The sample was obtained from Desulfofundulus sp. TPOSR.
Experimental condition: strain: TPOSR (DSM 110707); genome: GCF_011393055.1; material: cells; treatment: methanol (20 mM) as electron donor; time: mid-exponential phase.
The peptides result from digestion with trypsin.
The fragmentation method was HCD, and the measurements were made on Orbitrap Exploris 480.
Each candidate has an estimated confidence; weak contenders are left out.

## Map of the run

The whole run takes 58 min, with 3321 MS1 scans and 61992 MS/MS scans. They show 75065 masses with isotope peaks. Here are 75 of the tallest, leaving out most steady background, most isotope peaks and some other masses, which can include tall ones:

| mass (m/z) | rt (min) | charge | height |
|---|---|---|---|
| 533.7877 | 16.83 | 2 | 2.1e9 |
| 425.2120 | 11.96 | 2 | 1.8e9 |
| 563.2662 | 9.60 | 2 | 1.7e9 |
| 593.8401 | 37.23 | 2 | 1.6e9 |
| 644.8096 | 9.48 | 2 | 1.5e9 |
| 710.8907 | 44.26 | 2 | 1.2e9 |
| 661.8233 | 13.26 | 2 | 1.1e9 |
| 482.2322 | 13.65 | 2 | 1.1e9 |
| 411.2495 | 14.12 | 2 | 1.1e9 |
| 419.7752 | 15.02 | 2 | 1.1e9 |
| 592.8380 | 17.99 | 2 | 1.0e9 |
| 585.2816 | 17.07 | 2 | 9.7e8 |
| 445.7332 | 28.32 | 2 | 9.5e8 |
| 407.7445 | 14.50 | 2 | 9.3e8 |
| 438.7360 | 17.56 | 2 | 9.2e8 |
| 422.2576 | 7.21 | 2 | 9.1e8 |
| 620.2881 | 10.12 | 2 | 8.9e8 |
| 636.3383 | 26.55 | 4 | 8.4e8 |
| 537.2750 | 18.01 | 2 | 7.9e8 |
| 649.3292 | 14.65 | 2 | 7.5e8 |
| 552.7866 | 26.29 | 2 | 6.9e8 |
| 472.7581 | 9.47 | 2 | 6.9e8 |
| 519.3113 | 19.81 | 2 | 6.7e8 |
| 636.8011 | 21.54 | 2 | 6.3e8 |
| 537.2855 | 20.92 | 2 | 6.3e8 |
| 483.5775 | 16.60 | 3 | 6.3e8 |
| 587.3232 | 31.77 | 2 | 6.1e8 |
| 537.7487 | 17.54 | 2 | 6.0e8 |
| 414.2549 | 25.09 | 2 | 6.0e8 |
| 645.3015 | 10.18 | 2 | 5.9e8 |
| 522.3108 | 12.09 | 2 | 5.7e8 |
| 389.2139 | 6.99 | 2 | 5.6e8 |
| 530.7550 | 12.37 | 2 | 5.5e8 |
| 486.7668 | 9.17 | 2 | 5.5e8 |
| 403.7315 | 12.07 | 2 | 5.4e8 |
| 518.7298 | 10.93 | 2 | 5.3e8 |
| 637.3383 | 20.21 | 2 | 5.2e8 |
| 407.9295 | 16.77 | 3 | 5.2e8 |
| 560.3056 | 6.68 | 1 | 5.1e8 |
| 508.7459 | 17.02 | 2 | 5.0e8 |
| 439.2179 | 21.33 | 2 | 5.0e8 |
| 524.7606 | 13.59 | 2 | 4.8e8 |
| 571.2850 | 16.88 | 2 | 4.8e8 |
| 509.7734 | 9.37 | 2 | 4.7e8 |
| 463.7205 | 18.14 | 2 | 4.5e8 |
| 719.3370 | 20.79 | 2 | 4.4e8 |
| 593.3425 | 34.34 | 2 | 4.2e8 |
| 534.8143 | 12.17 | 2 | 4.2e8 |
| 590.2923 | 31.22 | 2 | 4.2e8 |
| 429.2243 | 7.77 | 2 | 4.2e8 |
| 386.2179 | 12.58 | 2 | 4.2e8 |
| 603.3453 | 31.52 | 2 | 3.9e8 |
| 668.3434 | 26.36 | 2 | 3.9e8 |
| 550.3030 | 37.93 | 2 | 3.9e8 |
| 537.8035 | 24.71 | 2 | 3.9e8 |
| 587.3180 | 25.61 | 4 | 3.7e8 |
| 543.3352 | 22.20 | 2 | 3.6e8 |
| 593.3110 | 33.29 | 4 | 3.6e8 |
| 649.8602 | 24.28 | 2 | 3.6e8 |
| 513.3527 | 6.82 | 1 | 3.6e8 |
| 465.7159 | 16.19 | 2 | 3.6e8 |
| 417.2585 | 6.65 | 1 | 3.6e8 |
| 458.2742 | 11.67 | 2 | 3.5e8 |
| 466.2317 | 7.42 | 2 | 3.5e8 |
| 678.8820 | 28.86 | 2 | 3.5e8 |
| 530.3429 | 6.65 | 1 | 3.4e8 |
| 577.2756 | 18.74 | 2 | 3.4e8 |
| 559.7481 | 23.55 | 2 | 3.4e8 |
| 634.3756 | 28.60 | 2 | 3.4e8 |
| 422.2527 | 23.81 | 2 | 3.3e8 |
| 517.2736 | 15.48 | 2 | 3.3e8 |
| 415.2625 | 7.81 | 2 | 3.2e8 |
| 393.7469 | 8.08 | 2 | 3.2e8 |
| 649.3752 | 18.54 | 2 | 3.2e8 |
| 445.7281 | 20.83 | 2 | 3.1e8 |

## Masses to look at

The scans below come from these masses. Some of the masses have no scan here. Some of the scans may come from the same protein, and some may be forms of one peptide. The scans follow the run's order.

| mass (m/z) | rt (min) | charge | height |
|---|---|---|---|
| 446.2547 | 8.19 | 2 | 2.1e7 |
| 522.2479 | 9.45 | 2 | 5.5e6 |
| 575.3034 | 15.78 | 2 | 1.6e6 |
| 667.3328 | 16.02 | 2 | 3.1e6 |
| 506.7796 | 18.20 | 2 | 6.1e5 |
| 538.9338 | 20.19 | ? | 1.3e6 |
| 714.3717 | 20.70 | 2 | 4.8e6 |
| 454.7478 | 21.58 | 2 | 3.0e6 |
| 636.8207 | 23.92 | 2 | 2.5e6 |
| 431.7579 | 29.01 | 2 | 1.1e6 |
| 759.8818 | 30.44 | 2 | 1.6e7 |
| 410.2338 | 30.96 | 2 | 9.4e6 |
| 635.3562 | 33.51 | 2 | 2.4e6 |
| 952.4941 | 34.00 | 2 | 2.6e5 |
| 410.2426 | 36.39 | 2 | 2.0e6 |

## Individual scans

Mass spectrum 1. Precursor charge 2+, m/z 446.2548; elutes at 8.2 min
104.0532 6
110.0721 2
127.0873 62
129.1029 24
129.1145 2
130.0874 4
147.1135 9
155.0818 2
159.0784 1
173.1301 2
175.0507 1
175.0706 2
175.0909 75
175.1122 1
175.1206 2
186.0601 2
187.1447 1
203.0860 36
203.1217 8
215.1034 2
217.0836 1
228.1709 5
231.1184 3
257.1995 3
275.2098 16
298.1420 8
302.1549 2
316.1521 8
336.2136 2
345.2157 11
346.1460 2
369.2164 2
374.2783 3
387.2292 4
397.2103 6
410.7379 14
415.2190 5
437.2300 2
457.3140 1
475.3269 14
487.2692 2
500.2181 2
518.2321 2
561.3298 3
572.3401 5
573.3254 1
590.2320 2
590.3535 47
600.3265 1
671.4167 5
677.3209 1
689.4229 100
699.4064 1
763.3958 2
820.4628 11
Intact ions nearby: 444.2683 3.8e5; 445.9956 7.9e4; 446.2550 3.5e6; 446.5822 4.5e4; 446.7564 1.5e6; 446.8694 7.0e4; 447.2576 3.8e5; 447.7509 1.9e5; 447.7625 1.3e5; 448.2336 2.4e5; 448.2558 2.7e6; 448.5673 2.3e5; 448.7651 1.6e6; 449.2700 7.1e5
Assignments: imm. M at 104.0532 | y1-H2O at 129.1029 | y1-NH3 at 130.0874 | y1 at 147.1135 | a2 at 175.0909 | b2 at 203.0860 | int MV-CO at 203.1217 | int VD at 215.1034 | int DT at 217.0836 | int VK at 228.1709 | int MV at 231.1184 | y2-H2O at 257.1995 | y2 at 275.2098 | int VDT-H2O at 298.1420 | b3 at 302.1549 | int VDT at 316.1521 | y6-H2O 2+ at 336.2136 | y6 2+ at 345.2157 | int MVD at 346.1460 | y3 at 374.2783 | y7 2+ at 410.7379 | int VDTV at 415.2190 | y4-H2O at 457.3140 | y4 at 475.3269 | b5-H2O at 500.2181 | b5 at 518.2321 | y5-H2O at 572.3401 | y5-NH3 at 573.3254 | y5 at 590.3535 | y6-H2O at 671.4167 | y6 at 689.4229 | y7 at 820.4628
Potential peptides:
1. AMVDTVKK 99%

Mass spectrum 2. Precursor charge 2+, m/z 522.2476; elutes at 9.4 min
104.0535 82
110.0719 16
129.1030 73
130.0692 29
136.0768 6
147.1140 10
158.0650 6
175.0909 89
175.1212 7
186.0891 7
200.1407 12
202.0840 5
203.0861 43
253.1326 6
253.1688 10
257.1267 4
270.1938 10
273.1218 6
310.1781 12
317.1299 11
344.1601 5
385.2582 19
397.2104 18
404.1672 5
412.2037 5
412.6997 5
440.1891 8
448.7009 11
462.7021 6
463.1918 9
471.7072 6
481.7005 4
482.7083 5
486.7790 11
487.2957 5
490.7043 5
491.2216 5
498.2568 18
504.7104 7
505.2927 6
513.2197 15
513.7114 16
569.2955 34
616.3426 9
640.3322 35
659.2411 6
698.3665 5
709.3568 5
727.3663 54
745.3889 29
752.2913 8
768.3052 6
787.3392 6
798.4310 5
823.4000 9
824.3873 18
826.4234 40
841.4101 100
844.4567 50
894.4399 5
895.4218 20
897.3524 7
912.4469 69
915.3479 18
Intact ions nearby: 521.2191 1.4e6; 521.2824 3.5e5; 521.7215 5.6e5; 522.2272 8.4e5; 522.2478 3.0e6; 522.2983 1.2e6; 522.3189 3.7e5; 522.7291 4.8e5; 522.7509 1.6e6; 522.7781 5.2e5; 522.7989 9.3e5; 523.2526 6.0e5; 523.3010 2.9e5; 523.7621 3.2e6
Assignments: imm. M at 104.0535 | y1-H2O at 129.1030 | imm. Y at 136.0768 | y1 at 147.1140 | a2 at 175.0909 | int AN at 186.0891 | int NS at 202.0840 | b2 at 203.0861 | int ANS at 273.1218 | y2 at 310.1781 | b3 at 317.1299 | int ANSA at 344.1601 | y3 at 397.2104 | y8-H2O 2+ at 412.2037 | y8-NH3 2+ at 412.6997 | y4 at 498.2568 | y5 at 569.2955 | y6 at 640.3322 | y7-H2O at 709.3568 | y7 at 727.3663 | y8-H2O at 823.4000 | y8-NH3 at 824.3873 | y8 at 841.4101 | y9-H2O at 894.4399 | y9-NH3 at 895.4218 | y9 at 912.4469
Potential peptides:
1. MANSAATSYK 99%

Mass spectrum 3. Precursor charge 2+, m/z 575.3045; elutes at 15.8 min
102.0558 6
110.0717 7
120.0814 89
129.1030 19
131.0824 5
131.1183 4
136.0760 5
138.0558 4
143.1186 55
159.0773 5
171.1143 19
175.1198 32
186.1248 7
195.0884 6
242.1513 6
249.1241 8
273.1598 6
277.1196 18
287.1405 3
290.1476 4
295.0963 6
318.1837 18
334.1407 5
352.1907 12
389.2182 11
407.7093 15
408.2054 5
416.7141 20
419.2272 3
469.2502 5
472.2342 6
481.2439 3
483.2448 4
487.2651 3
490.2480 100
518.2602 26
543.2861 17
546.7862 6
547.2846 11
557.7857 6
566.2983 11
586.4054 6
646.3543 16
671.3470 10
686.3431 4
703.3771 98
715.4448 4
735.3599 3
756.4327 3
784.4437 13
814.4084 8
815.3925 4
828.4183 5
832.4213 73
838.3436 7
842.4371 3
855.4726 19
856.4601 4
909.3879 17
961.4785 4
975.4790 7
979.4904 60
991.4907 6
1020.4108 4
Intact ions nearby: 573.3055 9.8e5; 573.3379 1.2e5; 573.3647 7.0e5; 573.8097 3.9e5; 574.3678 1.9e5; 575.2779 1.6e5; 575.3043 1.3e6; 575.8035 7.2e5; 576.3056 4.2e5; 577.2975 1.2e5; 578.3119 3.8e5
Assignments: imm. E at 102.0558 | imm. F at 120.0814 | a2 at 143.1186 | b2 at 171.1143 | y1 at 175.1198 | int GK at 186.1248 | int FE-CO at 249.1241 | int FE at 277.1196 | y2 at 290.1476 | b3 at 318.1837 | int FEG at 334.1407 | y6 2+ at 352.1907 | y3 at 389.2182 | y7-H2O 2+ at 407.7093 | y7-NH3 2+ at 408.2054 | y7 2+ at 416.7141 | y8-H2O 2+ at 481.2439 | y8 2+ at 490.2480 | y4 at 518.2602 | y9 2+ at 546.7862 | parent-H2O 2+ at 566.2983 | y5 at 646.3543 | y6-NH3 at 686.3431 | y6 at 703.3771 | y7-H2O at 814.4084 | y7-NH3 at 815.3925 | y7 at 832.4213 | b8-H2O at 842.4371 | y8-H2O at 961.4785 | b9 at 975.4790 | y8 at 979.4904
Potential peptides:
1. GLFEGKEVDR 99%

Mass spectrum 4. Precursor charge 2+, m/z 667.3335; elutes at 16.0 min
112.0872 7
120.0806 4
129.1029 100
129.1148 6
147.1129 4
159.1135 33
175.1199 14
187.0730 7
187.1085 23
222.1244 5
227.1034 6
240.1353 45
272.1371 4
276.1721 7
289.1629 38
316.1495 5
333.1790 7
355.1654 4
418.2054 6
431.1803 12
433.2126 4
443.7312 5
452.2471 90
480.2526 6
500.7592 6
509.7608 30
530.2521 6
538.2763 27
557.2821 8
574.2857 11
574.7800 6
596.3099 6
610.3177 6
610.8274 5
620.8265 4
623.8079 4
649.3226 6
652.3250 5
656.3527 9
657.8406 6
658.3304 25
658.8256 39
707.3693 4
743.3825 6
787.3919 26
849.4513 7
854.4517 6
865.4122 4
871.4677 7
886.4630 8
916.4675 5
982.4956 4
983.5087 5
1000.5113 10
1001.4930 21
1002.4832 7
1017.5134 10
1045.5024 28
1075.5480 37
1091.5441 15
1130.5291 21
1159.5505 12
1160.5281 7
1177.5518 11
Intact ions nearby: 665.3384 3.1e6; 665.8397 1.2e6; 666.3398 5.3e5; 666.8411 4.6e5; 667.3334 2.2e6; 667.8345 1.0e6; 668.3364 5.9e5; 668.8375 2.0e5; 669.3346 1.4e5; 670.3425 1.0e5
Assignments: imm. R-NH3 at 112.0872 | imm. R at 129.1148 | a2 at 159.1135 | y1 at 175.1199 | b2 at 187.1085 | y2-NH3 at 272.1371 | y2 at 289.1629 | b3 at 316.1495 | y3 at 418.2054 | b4 at 431.1803 | y7-NH3 2+ at 443.7312 | y7 2+ at 452.2471 | y8-H2O 2+ at 500.7592 | y8 2+ at 509.7608 | b5 at 530.2521 | y4-NH3 at 557.2821 | y9 2+ at 574.2857 | y10 2+ at 623.8079 | y5-NH3 at 656.3527 | parent-H2O 2+ at 658.3304 | parent-NH3 2+ at 658.8256 | y6-NH3 at 787.3919 | y7-NH3 at 886.4630 | b8 at 916.4675 | y8-H2O at 1000.5113 | y8-NH3 at 1001.4930 | a9 at 1017.5134 | b9 at 1045.5024 | y9-NH3 at 1130.5291 | b10 at 1159.5505
Potential peptides:
1. SVEDVMVRENR 99%

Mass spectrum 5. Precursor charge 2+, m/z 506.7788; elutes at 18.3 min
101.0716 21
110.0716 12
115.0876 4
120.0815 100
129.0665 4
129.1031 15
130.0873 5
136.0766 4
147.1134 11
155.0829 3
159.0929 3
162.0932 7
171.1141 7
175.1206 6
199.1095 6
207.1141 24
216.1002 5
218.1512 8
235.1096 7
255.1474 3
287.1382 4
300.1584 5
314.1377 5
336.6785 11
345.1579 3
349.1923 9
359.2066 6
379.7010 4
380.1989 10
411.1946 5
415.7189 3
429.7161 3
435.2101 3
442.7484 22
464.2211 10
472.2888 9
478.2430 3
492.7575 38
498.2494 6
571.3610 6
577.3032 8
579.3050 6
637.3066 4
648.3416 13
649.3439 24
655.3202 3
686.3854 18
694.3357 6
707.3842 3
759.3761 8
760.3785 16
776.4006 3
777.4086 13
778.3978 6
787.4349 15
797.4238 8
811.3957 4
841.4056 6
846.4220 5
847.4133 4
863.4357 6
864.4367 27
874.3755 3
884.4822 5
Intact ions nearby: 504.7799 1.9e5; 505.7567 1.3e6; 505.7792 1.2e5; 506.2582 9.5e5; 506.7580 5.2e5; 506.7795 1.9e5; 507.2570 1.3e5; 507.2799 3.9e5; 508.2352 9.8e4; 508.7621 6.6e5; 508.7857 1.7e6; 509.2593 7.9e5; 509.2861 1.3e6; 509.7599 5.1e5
Assignments: a2 at 101.0716 | b2 at 129.0665 | y1 at 175.1206 | y2-NH3 at 255.1474 | y3 at 359.2066 | y8 2+ at 442.7484 | y4 at 472.2888 | y5 at 571.3610 | y6 at 686.3854 | y7 at 787.4349 | y8 at 884.4822
Potential peptides:
1. GAPTDVLSPR 99%

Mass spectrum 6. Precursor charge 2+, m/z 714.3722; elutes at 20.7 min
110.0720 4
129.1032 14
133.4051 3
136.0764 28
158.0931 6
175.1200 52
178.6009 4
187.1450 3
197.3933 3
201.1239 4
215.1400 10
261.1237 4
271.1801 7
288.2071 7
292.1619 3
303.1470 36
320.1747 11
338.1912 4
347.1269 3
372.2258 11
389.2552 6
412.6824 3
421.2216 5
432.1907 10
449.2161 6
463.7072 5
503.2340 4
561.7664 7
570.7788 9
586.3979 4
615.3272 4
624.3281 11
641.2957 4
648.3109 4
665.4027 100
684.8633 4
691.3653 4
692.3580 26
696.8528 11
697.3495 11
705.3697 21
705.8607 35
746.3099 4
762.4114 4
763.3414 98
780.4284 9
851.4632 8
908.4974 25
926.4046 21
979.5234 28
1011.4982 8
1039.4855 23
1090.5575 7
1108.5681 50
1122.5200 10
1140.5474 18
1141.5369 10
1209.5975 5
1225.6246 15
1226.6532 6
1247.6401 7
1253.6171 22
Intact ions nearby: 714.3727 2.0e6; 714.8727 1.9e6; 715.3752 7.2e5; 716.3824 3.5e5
Assignments: imm. Y at 136.0764 | y1-NH3 at 158.0931 | y1 at 175.1200 | int IT-CO at 187.1450 | int IT at 215.1400 | y2-NH3 at 271.1801 | y2 at 288.2071 | b2-NH3 at 303.1470 | b2 at 320.1747 | y3-NH3 at 372.2258 | y3 at 389.2552 | a3 at 421.2216 | b3-NH3 at 432.1907 | b3 at 449.2161 | b8 2+ at 463.7072 | b4-NH3 at 503.2340 | b10-H2O 2+ at 561.7664 | b10 2+ at 570.7788 | y11-NH3 2+ at 624.3281 | b6 at 648.3109 | y5 at 665.4027 | parent-H2O 2+ at 705.3697 | parent-NH3 2+ at 705.8607 | b7-NH3 at 746.3099 | y6-H2O at 762.4114 | b7 at 763.3414 | y6 at 780.4284 | y7 at 851.4632 | y8 at 908.4974 | b8 at 926.4046 | y9 at 979.5234 | a9 at 1011.4982 | b9 at 1039.4855 | y10-H2O at 1090.5575 | y10 at 1108.5681 | b10-H2O at 1122.5200 | b10 at 1140.5474 | a11 at 1225.6246 | y11-NH3 at 1247.6401 | b11 at 1253.6171
Potential peptides:
1. YREAGADYITIR 99%

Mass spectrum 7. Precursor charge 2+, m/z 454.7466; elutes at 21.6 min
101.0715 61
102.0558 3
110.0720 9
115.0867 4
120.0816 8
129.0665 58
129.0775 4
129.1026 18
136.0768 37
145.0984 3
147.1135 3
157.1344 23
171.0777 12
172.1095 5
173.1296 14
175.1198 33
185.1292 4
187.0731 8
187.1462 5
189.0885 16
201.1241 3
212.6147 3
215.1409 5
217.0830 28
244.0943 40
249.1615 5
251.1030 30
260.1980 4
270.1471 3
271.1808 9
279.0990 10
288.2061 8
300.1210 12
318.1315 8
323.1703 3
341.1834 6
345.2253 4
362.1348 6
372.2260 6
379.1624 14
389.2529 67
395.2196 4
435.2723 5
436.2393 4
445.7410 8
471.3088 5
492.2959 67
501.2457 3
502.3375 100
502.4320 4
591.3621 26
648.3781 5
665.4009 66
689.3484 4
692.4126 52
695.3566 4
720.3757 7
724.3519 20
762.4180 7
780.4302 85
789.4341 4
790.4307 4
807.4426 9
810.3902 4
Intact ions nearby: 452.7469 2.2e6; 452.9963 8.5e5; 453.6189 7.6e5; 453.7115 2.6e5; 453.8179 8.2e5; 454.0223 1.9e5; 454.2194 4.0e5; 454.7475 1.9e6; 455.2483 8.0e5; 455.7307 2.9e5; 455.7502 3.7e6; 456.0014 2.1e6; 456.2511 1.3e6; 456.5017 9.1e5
Relative to scan 6, the neutral mass is about 519.25 Da lighter. The peaks in common include scan 6's y1, y2, y3, y5 and y6. Shifted by that mass: that scan's b7 to 244.0943 (b3 here).
Assignments: a2 at 101.0715 | b2 at 129.0665 | imm. Y at 136.0768 | y1 at 175.1198 | int AD at 187.0731 | int IT-CO at 187.1462 | int IT at 215.1409 | b3 at 244.0943 | int DY-CO at 251.1030 | y2-NH3 at 271.1808 | int DY at 279.0990 | y2 at 288.2061 | y3-NH3 at 372.2260 | y3 at 389.2529 | parent-H2O 2+ at 445.7410 | y4 at 502.3375 | y5-NH3 at 648.3781 | y5 at 665.4009 | y6-H2O at 762.4180 | y6 at 780.4302
Potential peptides:
1. GADYITIR 99%

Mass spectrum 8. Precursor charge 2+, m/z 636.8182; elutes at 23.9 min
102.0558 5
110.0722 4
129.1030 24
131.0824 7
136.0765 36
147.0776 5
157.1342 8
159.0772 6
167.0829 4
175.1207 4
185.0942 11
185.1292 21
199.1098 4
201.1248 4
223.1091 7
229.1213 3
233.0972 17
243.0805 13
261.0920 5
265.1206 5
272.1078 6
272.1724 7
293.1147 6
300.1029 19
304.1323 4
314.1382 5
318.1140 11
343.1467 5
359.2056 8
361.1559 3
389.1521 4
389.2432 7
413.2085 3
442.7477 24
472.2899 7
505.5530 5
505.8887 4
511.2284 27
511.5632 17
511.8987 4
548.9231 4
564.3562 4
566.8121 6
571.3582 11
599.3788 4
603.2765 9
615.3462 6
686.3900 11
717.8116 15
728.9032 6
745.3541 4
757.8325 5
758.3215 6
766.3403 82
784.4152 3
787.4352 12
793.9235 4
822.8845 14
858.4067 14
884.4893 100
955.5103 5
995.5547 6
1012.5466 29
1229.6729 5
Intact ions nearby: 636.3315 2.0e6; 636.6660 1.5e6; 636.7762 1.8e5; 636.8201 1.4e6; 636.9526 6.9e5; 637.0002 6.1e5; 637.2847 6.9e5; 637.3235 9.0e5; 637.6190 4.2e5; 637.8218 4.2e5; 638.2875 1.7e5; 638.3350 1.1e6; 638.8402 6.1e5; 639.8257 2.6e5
Compared with scan 5, this peptide measures about 260.08 Da heavier. The peaks in common include scan 5's y1, y3, y4, y5, y6, y7, y8 and y8 2+. Moved by the same mass: scan 5's b2 to 389.1521 (b4 here).
Assignments: a1 at 102.0558 | y1 at 175.1207 | a2 at 233.0972 | b2-H2O at 243.0805 | b2 at 261.0920 | y2 at 272.1724 | b3-H2O at 300.1029 | int PTD at 314.1382 | b3 at 318.1140 | y3 at 359.2056 | a4 at 361.1559 | b4 at 389.1521 | int PTDV at 413.2085 | y8 2+ at 442.7477 | y4 at 472.2899 | y5 at 571.3582 | y6 at 686.3900 | y7 at 787.4352 | y8 at 884.4893 | y10 at 1012.5466
Potential peptides:
1. EMGAPTDVLSPR 99%

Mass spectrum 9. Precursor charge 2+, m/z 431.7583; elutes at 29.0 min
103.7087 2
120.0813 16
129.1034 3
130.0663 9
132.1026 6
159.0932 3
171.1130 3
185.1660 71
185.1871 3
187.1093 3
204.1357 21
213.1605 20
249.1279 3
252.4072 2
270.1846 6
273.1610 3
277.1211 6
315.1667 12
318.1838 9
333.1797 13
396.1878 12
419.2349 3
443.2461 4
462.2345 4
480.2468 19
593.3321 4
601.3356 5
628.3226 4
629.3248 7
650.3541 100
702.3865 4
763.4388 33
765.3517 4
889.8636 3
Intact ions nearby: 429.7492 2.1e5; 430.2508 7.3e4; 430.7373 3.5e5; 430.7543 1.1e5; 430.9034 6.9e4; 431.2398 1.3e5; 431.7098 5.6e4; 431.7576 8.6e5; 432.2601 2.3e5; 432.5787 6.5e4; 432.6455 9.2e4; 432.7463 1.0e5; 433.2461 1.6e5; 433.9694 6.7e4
Assignments: imm. F at 120.0813 | y1-H2O at 129.1034 | int LG at 171.1130 | a2 at 185.1660 | y2-NH3 at 187.1093 | y2 at 204.1357 | b2 at 213.1605 | b3 at 270.1846 | int FE at 277.1211 | y3-H2O at 315.1667 | int GLF at 318.1838 | y3 at 333.1797 | y4-H2O at 462.2345 | y4 at 480.2468 | y5 at 593.3321 | y6 at 650.3541 | y7 at 763.4388
Potential peptides:
1. VLGLFEGK 99%

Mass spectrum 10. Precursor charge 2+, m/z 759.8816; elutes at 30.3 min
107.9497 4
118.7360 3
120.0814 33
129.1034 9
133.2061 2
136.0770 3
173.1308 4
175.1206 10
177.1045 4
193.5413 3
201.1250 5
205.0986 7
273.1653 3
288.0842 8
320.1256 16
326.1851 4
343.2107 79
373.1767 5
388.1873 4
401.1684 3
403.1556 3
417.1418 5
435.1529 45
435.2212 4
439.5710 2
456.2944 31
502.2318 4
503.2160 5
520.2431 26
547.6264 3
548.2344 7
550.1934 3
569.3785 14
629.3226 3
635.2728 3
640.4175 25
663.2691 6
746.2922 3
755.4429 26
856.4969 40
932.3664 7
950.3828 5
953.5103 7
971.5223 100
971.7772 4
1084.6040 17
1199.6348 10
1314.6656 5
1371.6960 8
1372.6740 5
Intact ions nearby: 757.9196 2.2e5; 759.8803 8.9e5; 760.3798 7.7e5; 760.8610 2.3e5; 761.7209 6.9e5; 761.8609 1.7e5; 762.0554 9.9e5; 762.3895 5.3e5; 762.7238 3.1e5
Assignments: imm. F at 120.0814 | y1 at 175.1206 | a2 at 177.1045 | b2 at 205.0986 | int GDD at 288.0842 | b3 at 320.1256 | y3-NH3 at 326.1851 | y3 at 343.2107 | int GDDI at 401.1684 | b4-H2O at 417.1418 | b4 at 435.1529 | y4 at 456.2944 | a5 at 520.2431 | b5 at 548.2344 | y5 at 569.3785 | a6 at 635.2728 | y6 at 640.4175 | b6 at 663.2691 | b7-H2O at 746.2922 | y7 at 755.4429 | y8 at 856.4969 | b9-H2O at 932.3664 | b9 at 950.3828 | y9-H2O at 953.5103 | y9 at 971.5223 | y10 at 1084.6040 | y11 at 1199.6348 | y12 at 1314.6656 | y13 at 1371.6960
Potential peptides:
1. FGDDIDTDAIIPAR 99%

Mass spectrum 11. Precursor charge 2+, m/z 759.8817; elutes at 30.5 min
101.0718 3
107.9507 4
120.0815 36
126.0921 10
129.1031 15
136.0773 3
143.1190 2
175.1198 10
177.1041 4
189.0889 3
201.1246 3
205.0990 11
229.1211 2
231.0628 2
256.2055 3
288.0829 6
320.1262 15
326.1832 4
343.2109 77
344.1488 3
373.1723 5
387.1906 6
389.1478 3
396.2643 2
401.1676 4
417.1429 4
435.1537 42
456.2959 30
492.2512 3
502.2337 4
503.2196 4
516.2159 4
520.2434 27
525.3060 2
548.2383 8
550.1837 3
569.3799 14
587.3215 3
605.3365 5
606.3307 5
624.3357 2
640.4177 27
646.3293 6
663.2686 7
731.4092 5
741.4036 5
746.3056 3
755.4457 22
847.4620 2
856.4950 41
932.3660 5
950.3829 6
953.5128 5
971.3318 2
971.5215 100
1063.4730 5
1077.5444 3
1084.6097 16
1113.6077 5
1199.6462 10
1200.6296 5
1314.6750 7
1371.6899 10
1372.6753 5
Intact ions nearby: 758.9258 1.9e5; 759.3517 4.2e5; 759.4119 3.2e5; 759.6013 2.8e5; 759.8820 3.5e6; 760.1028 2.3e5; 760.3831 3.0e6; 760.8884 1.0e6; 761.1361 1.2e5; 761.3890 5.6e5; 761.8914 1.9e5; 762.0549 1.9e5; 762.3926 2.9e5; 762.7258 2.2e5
The same precursor as scan 10 and at about the same time. Recurring here: scan 10's y6, y7, y8, y9, y10, y11, y12 and y13.
Assignments: imm. F at 120.0815 | y1 at 175.1198 | a2 at 177.1041 | int DI-CO at 201.1246 | b2 at 205.0990 | int DI at 229.1211 | int DD at 231.0628 | int GDD at 288.0829 | b3 at 320.1262 | y3-NH3 at 326.1832 | y3 at 343.2109 | int DDI at 344.1488 | int GDDI at 401.1676 | b4-H2O at 417.1429 | b4 at 435.1537 | y4 at 456.2959 | a5 at 520.2434 | b5 at 548.2383 | y5 at 569.3799 | y6 at 640.4177 | b6 at 663.2686 | b7-H2O at 746.3056 | y7 at 755.4457 | y8 at 856.4950 | b9-H2O at 932.3660 | b9 at 950.3829 | y9-H2O at 953.5128 | y9 at 971.5215 | b10 at 1063.4730 | y10 at 1084.6097 | y11 at 1199.6462 | y12 at 1314.6750 | y13 at 1371.6899
Potential peptides:
1. FGDDIDTDAIIPAR 99%

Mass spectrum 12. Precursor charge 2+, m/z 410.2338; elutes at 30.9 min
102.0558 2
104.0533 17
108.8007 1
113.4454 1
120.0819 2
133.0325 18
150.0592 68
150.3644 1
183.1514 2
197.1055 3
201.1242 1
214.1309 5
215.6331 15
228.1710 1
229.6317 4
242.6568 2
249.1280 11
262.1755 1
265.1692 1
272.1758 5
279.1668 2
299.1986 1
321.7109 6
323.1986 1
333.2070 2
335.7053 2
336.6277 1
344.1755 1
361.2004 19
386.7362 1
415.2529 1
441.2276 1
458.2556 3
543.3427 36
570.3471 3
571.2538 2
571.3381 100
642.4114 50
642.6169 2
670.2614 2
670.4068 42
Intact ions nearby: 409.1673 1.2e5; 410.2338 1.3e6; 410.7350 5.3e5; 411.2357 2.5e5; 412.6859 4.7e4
Assignments: imm. M at 104.0533 | imm. F at 120.0819 | y1 at 150.0592 | b2-NH3 at 197.1055 | b2 at 214.1309 | b4 2+ at 229.6317 | y2 at 249.1280 | a3 at 333.2070 | b6 2+ at 335.7053 | b3-NH3 at 344.1755 | b3 at 361.2004 | b4-NH3 at 441.2276 | b4 at 458.2556 | a5 at 543.3427 | b5 at 571.3381 | a6 at 642.4114 | b6 at 670.4068
Potential peptides:
1. GRFPLVM 95%

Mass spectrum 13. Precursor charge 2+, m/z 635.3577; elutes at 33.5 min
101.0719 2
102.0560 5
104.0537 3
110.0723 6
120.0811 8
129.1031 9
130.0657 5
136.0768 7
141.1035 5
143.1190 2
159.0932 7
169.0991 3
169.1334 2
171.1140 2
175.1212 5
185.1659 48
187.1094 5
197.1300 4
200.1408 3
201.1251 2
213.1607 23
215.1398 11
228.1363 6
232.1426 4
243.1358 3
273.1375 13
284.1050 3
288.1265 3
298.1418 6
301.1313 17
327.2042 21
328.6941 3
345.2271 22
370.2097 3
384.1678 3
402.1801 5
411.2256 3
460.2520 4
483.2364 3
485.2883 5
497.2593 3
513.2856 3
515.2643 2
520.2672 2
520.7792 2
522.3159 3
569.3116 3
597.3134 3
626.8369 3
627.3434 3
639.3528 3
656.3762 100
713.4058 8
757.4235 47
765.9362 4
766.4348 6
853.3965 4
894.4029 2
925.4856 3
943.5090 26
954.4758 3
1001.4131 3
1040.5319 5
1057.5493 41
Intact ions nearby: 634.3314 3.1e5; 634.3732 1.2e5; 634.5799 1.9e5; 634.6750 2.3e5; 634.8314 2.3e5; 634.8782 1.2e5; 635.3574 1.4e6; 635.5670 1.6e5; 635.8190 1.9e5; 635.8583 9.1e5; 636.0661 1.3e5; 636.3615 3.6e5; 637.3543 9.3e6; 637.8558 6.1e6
Assignments: int LG-CO at 143.1190 | imm. W at 159.0932 | int PV-CO at 169.1334 | int LG at 171.1140 | y1 at 175.1212 | a2 at 185.1659 | int PV at 197.1300 | int IN-CO at 200.1408 | b2 at 213.1607 | int IN at 228.1363 | y2 at 232.1426 | int NW-CO at 273.1375 | int NW at 301.1313 | b3 at 327.2042 | y6 2+ at 328.6941 | y3 at 345.2271 | y7-H2O 2+ at 370.2097 | int NWT-H2O at 384.1678 | int NWT at 402.1801 | y4 at 460.2520 | a4 at 485.2883 | b4 at 513.2856 | int INWT at 515.2643 | y9-H2O 2+ at 520.2672 | b5-NH3 at 597.3134 | parent-NH3 2+ at 626.8369 | parent-NH3 2+ isotope at 627.3434 | y6-NH3 at 639.3528 | y6 at 656.3762 | y7 at 757.4235 | b8 at 925.4856 | y8 at 943.5090 | y9-NH3 at 1040.5319 | y9 at 1057.5493
Potential peptides:
1. VINWTPVDLGR 99%

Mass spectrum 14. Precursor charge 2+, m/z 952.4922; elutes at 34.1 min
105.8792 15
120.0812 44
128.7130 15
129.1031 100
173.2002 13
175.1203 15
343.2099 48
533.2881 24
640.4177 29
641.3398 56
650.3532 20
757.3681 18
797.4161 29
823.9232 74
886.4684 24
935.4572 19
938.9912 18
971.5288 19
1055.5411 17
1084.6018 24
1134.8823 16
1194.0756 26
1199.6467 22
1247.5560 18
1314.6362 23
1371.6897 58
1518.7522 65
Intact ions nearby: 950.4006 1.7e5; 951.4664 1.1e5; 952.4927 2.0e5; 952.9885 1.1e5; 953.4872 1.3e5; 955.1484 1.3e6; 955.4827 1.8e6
Compared with scan 11, the neutral mass is about 385.22 Da heavier. Recurring here: scan 11's y1, y3, y6, y9, y10, y11 and y13.
Assignments: imm. F at 120.0812 | y1 at 175.1203 | y3 at 343.2099 | b4 at 533.2881 | y6 at 640.4177 | y15 2+ at 823.9232 | y9 at 971.5288 | y10 at 1084.6018 | y11 at 1199.6467 | y12 at 1314.6362 | y13 at 1371.6897 | y14 at 1518.7522
Potential peptides:
1. AWKFGDDIDTDAIIPAR 90%

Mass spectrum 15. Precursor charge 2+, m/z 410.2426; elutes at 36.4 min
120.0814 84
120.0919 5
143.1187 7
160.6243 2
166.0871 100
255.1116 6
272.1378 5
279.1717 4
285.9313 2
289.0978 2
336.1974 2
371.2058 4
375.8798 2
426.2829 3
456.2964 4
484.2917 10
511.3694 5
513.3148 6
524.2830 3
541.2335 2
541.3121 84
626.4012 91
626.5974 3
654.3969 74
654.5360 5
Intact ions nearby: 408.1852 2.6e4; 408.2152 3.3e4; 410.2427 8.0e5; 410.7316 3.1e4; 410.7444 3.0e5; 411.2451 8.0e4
Assignments: imm. F at 120.0814 | y1 at 166.0871 | b2-NH3 at 255.1116 | b2 at 272.1378 | y2 at 279.1717 | y3 at 336.1974 | b3 at 371.2058 | int RVLG at 426.2829 | a4 at 456.2964 | b4 at 484.2917 | a5 at 513.3148 | b5-NH3 at 524.2830 | b5 at 541.3121 | a6 at 626.4012 | b6 at 654.3969
Potential peptides:
1. DRVLGLF 98%

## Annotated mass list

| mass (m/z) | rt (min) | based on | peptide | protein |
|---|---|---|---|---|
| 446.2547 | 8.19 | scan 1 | AMVDTVKK | [methyl-Co(III) methanol-specific corrinoid protein]:coenzyme M methyltransferase (A0A1M6HX35) |
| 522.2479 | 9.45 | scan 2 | MANSAATSYK | [methyl-Co(III) methanol-specific corrinoid protein]:coenzyme M methyltransferase (A0A1M6HX35) |
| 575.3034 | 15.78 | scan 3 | GLFEGKEVDR | [methyl-Co(III) methanol-specific corrinoid protein]:coenzyme M methyltransferase (A0A1M6HX35) |
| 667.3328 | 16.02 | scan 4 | SVEDVMVRENR | thi4 |
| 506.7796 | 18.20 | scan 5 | GAPTDVLSPR | [methyl-Co(III) methanol-specific corrinoid protein]:coenzyme M methyltransferase (A0A1M6HX35) |
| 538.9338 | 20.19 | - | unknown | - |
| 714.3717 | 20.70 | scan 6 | YREAGADYITIR | [methyl-Co(III) methanol-specific corrinoid protein]:coenzyme M methyltransferase (A0A1M6HX35) |
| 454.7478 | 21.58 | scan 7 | GADYITIR | [methyl-Co(III) methanol-specific corrinoid protein]:coenzyme M methyltransferase (A0A1M6HX35) |
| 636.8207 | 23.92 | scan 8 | EMGAPTDVLSPR | [methyl-Co(III) methanol-specific corrinoid protein]:coenzyme M methyltransferase (A0A1M6HX35) |
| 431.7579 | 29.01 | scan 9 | VLGLFEGK | [methyl-Co(III) methanol-specific corrinoid protein]:coenzyme M methyltransferase (A0A1M6HX35) |
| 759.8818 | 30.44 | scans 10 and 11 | FGDDIDTDAIIPAR | leuD |
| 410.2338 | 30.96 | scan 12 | GRFPLVM | [methyl-Co(III) methanol-specific corrinoid protein]:coenzyme M methyltransferase (A0A1M6HX35) |
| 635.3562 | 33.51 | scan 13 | VINWTPVDLGR | thi4 |
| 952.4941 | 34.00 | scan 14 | AWKFGDDIDTDAIIPAR | a variant or close relative of leuD |
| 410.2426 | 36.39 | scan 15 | DRVLGLF | [methyl-Co(III) methanol-specific corrinoid protein]:coenzyme M methyltransferase (A0A1M6HX35) |

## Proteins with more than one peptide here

- Scans 1, 2, 3, 5, 6, 7, 8, 9, 12 and 15: 10 peptides of [methyl-Co(III) methanol-specific corrinoid protein]:coenzyme M methyltransferase (SAMN02745219_02139, A0A1M6HX35, Desulfofundulus thermosubterraneus). These scans cover residues 7-20, 52-61, 123-129, 194-217 and 332-339 of its 350 residues.
- Scans 4 and 13: 2 peptides of Thiamine thiazole synthase (thi4, A0A1M6K7G9, Desulfofundulus thermosubterraneus). These scans cover residues 126-136 and 141-151 of its 257 residues.
- Scans 10, 11 and 14: 2 peptides of 3-isopropylmalate dehydratase small subunit (leuD, A0A1M6E4X9, Desulfofundulus thermosubterraneus) or of its close relatives.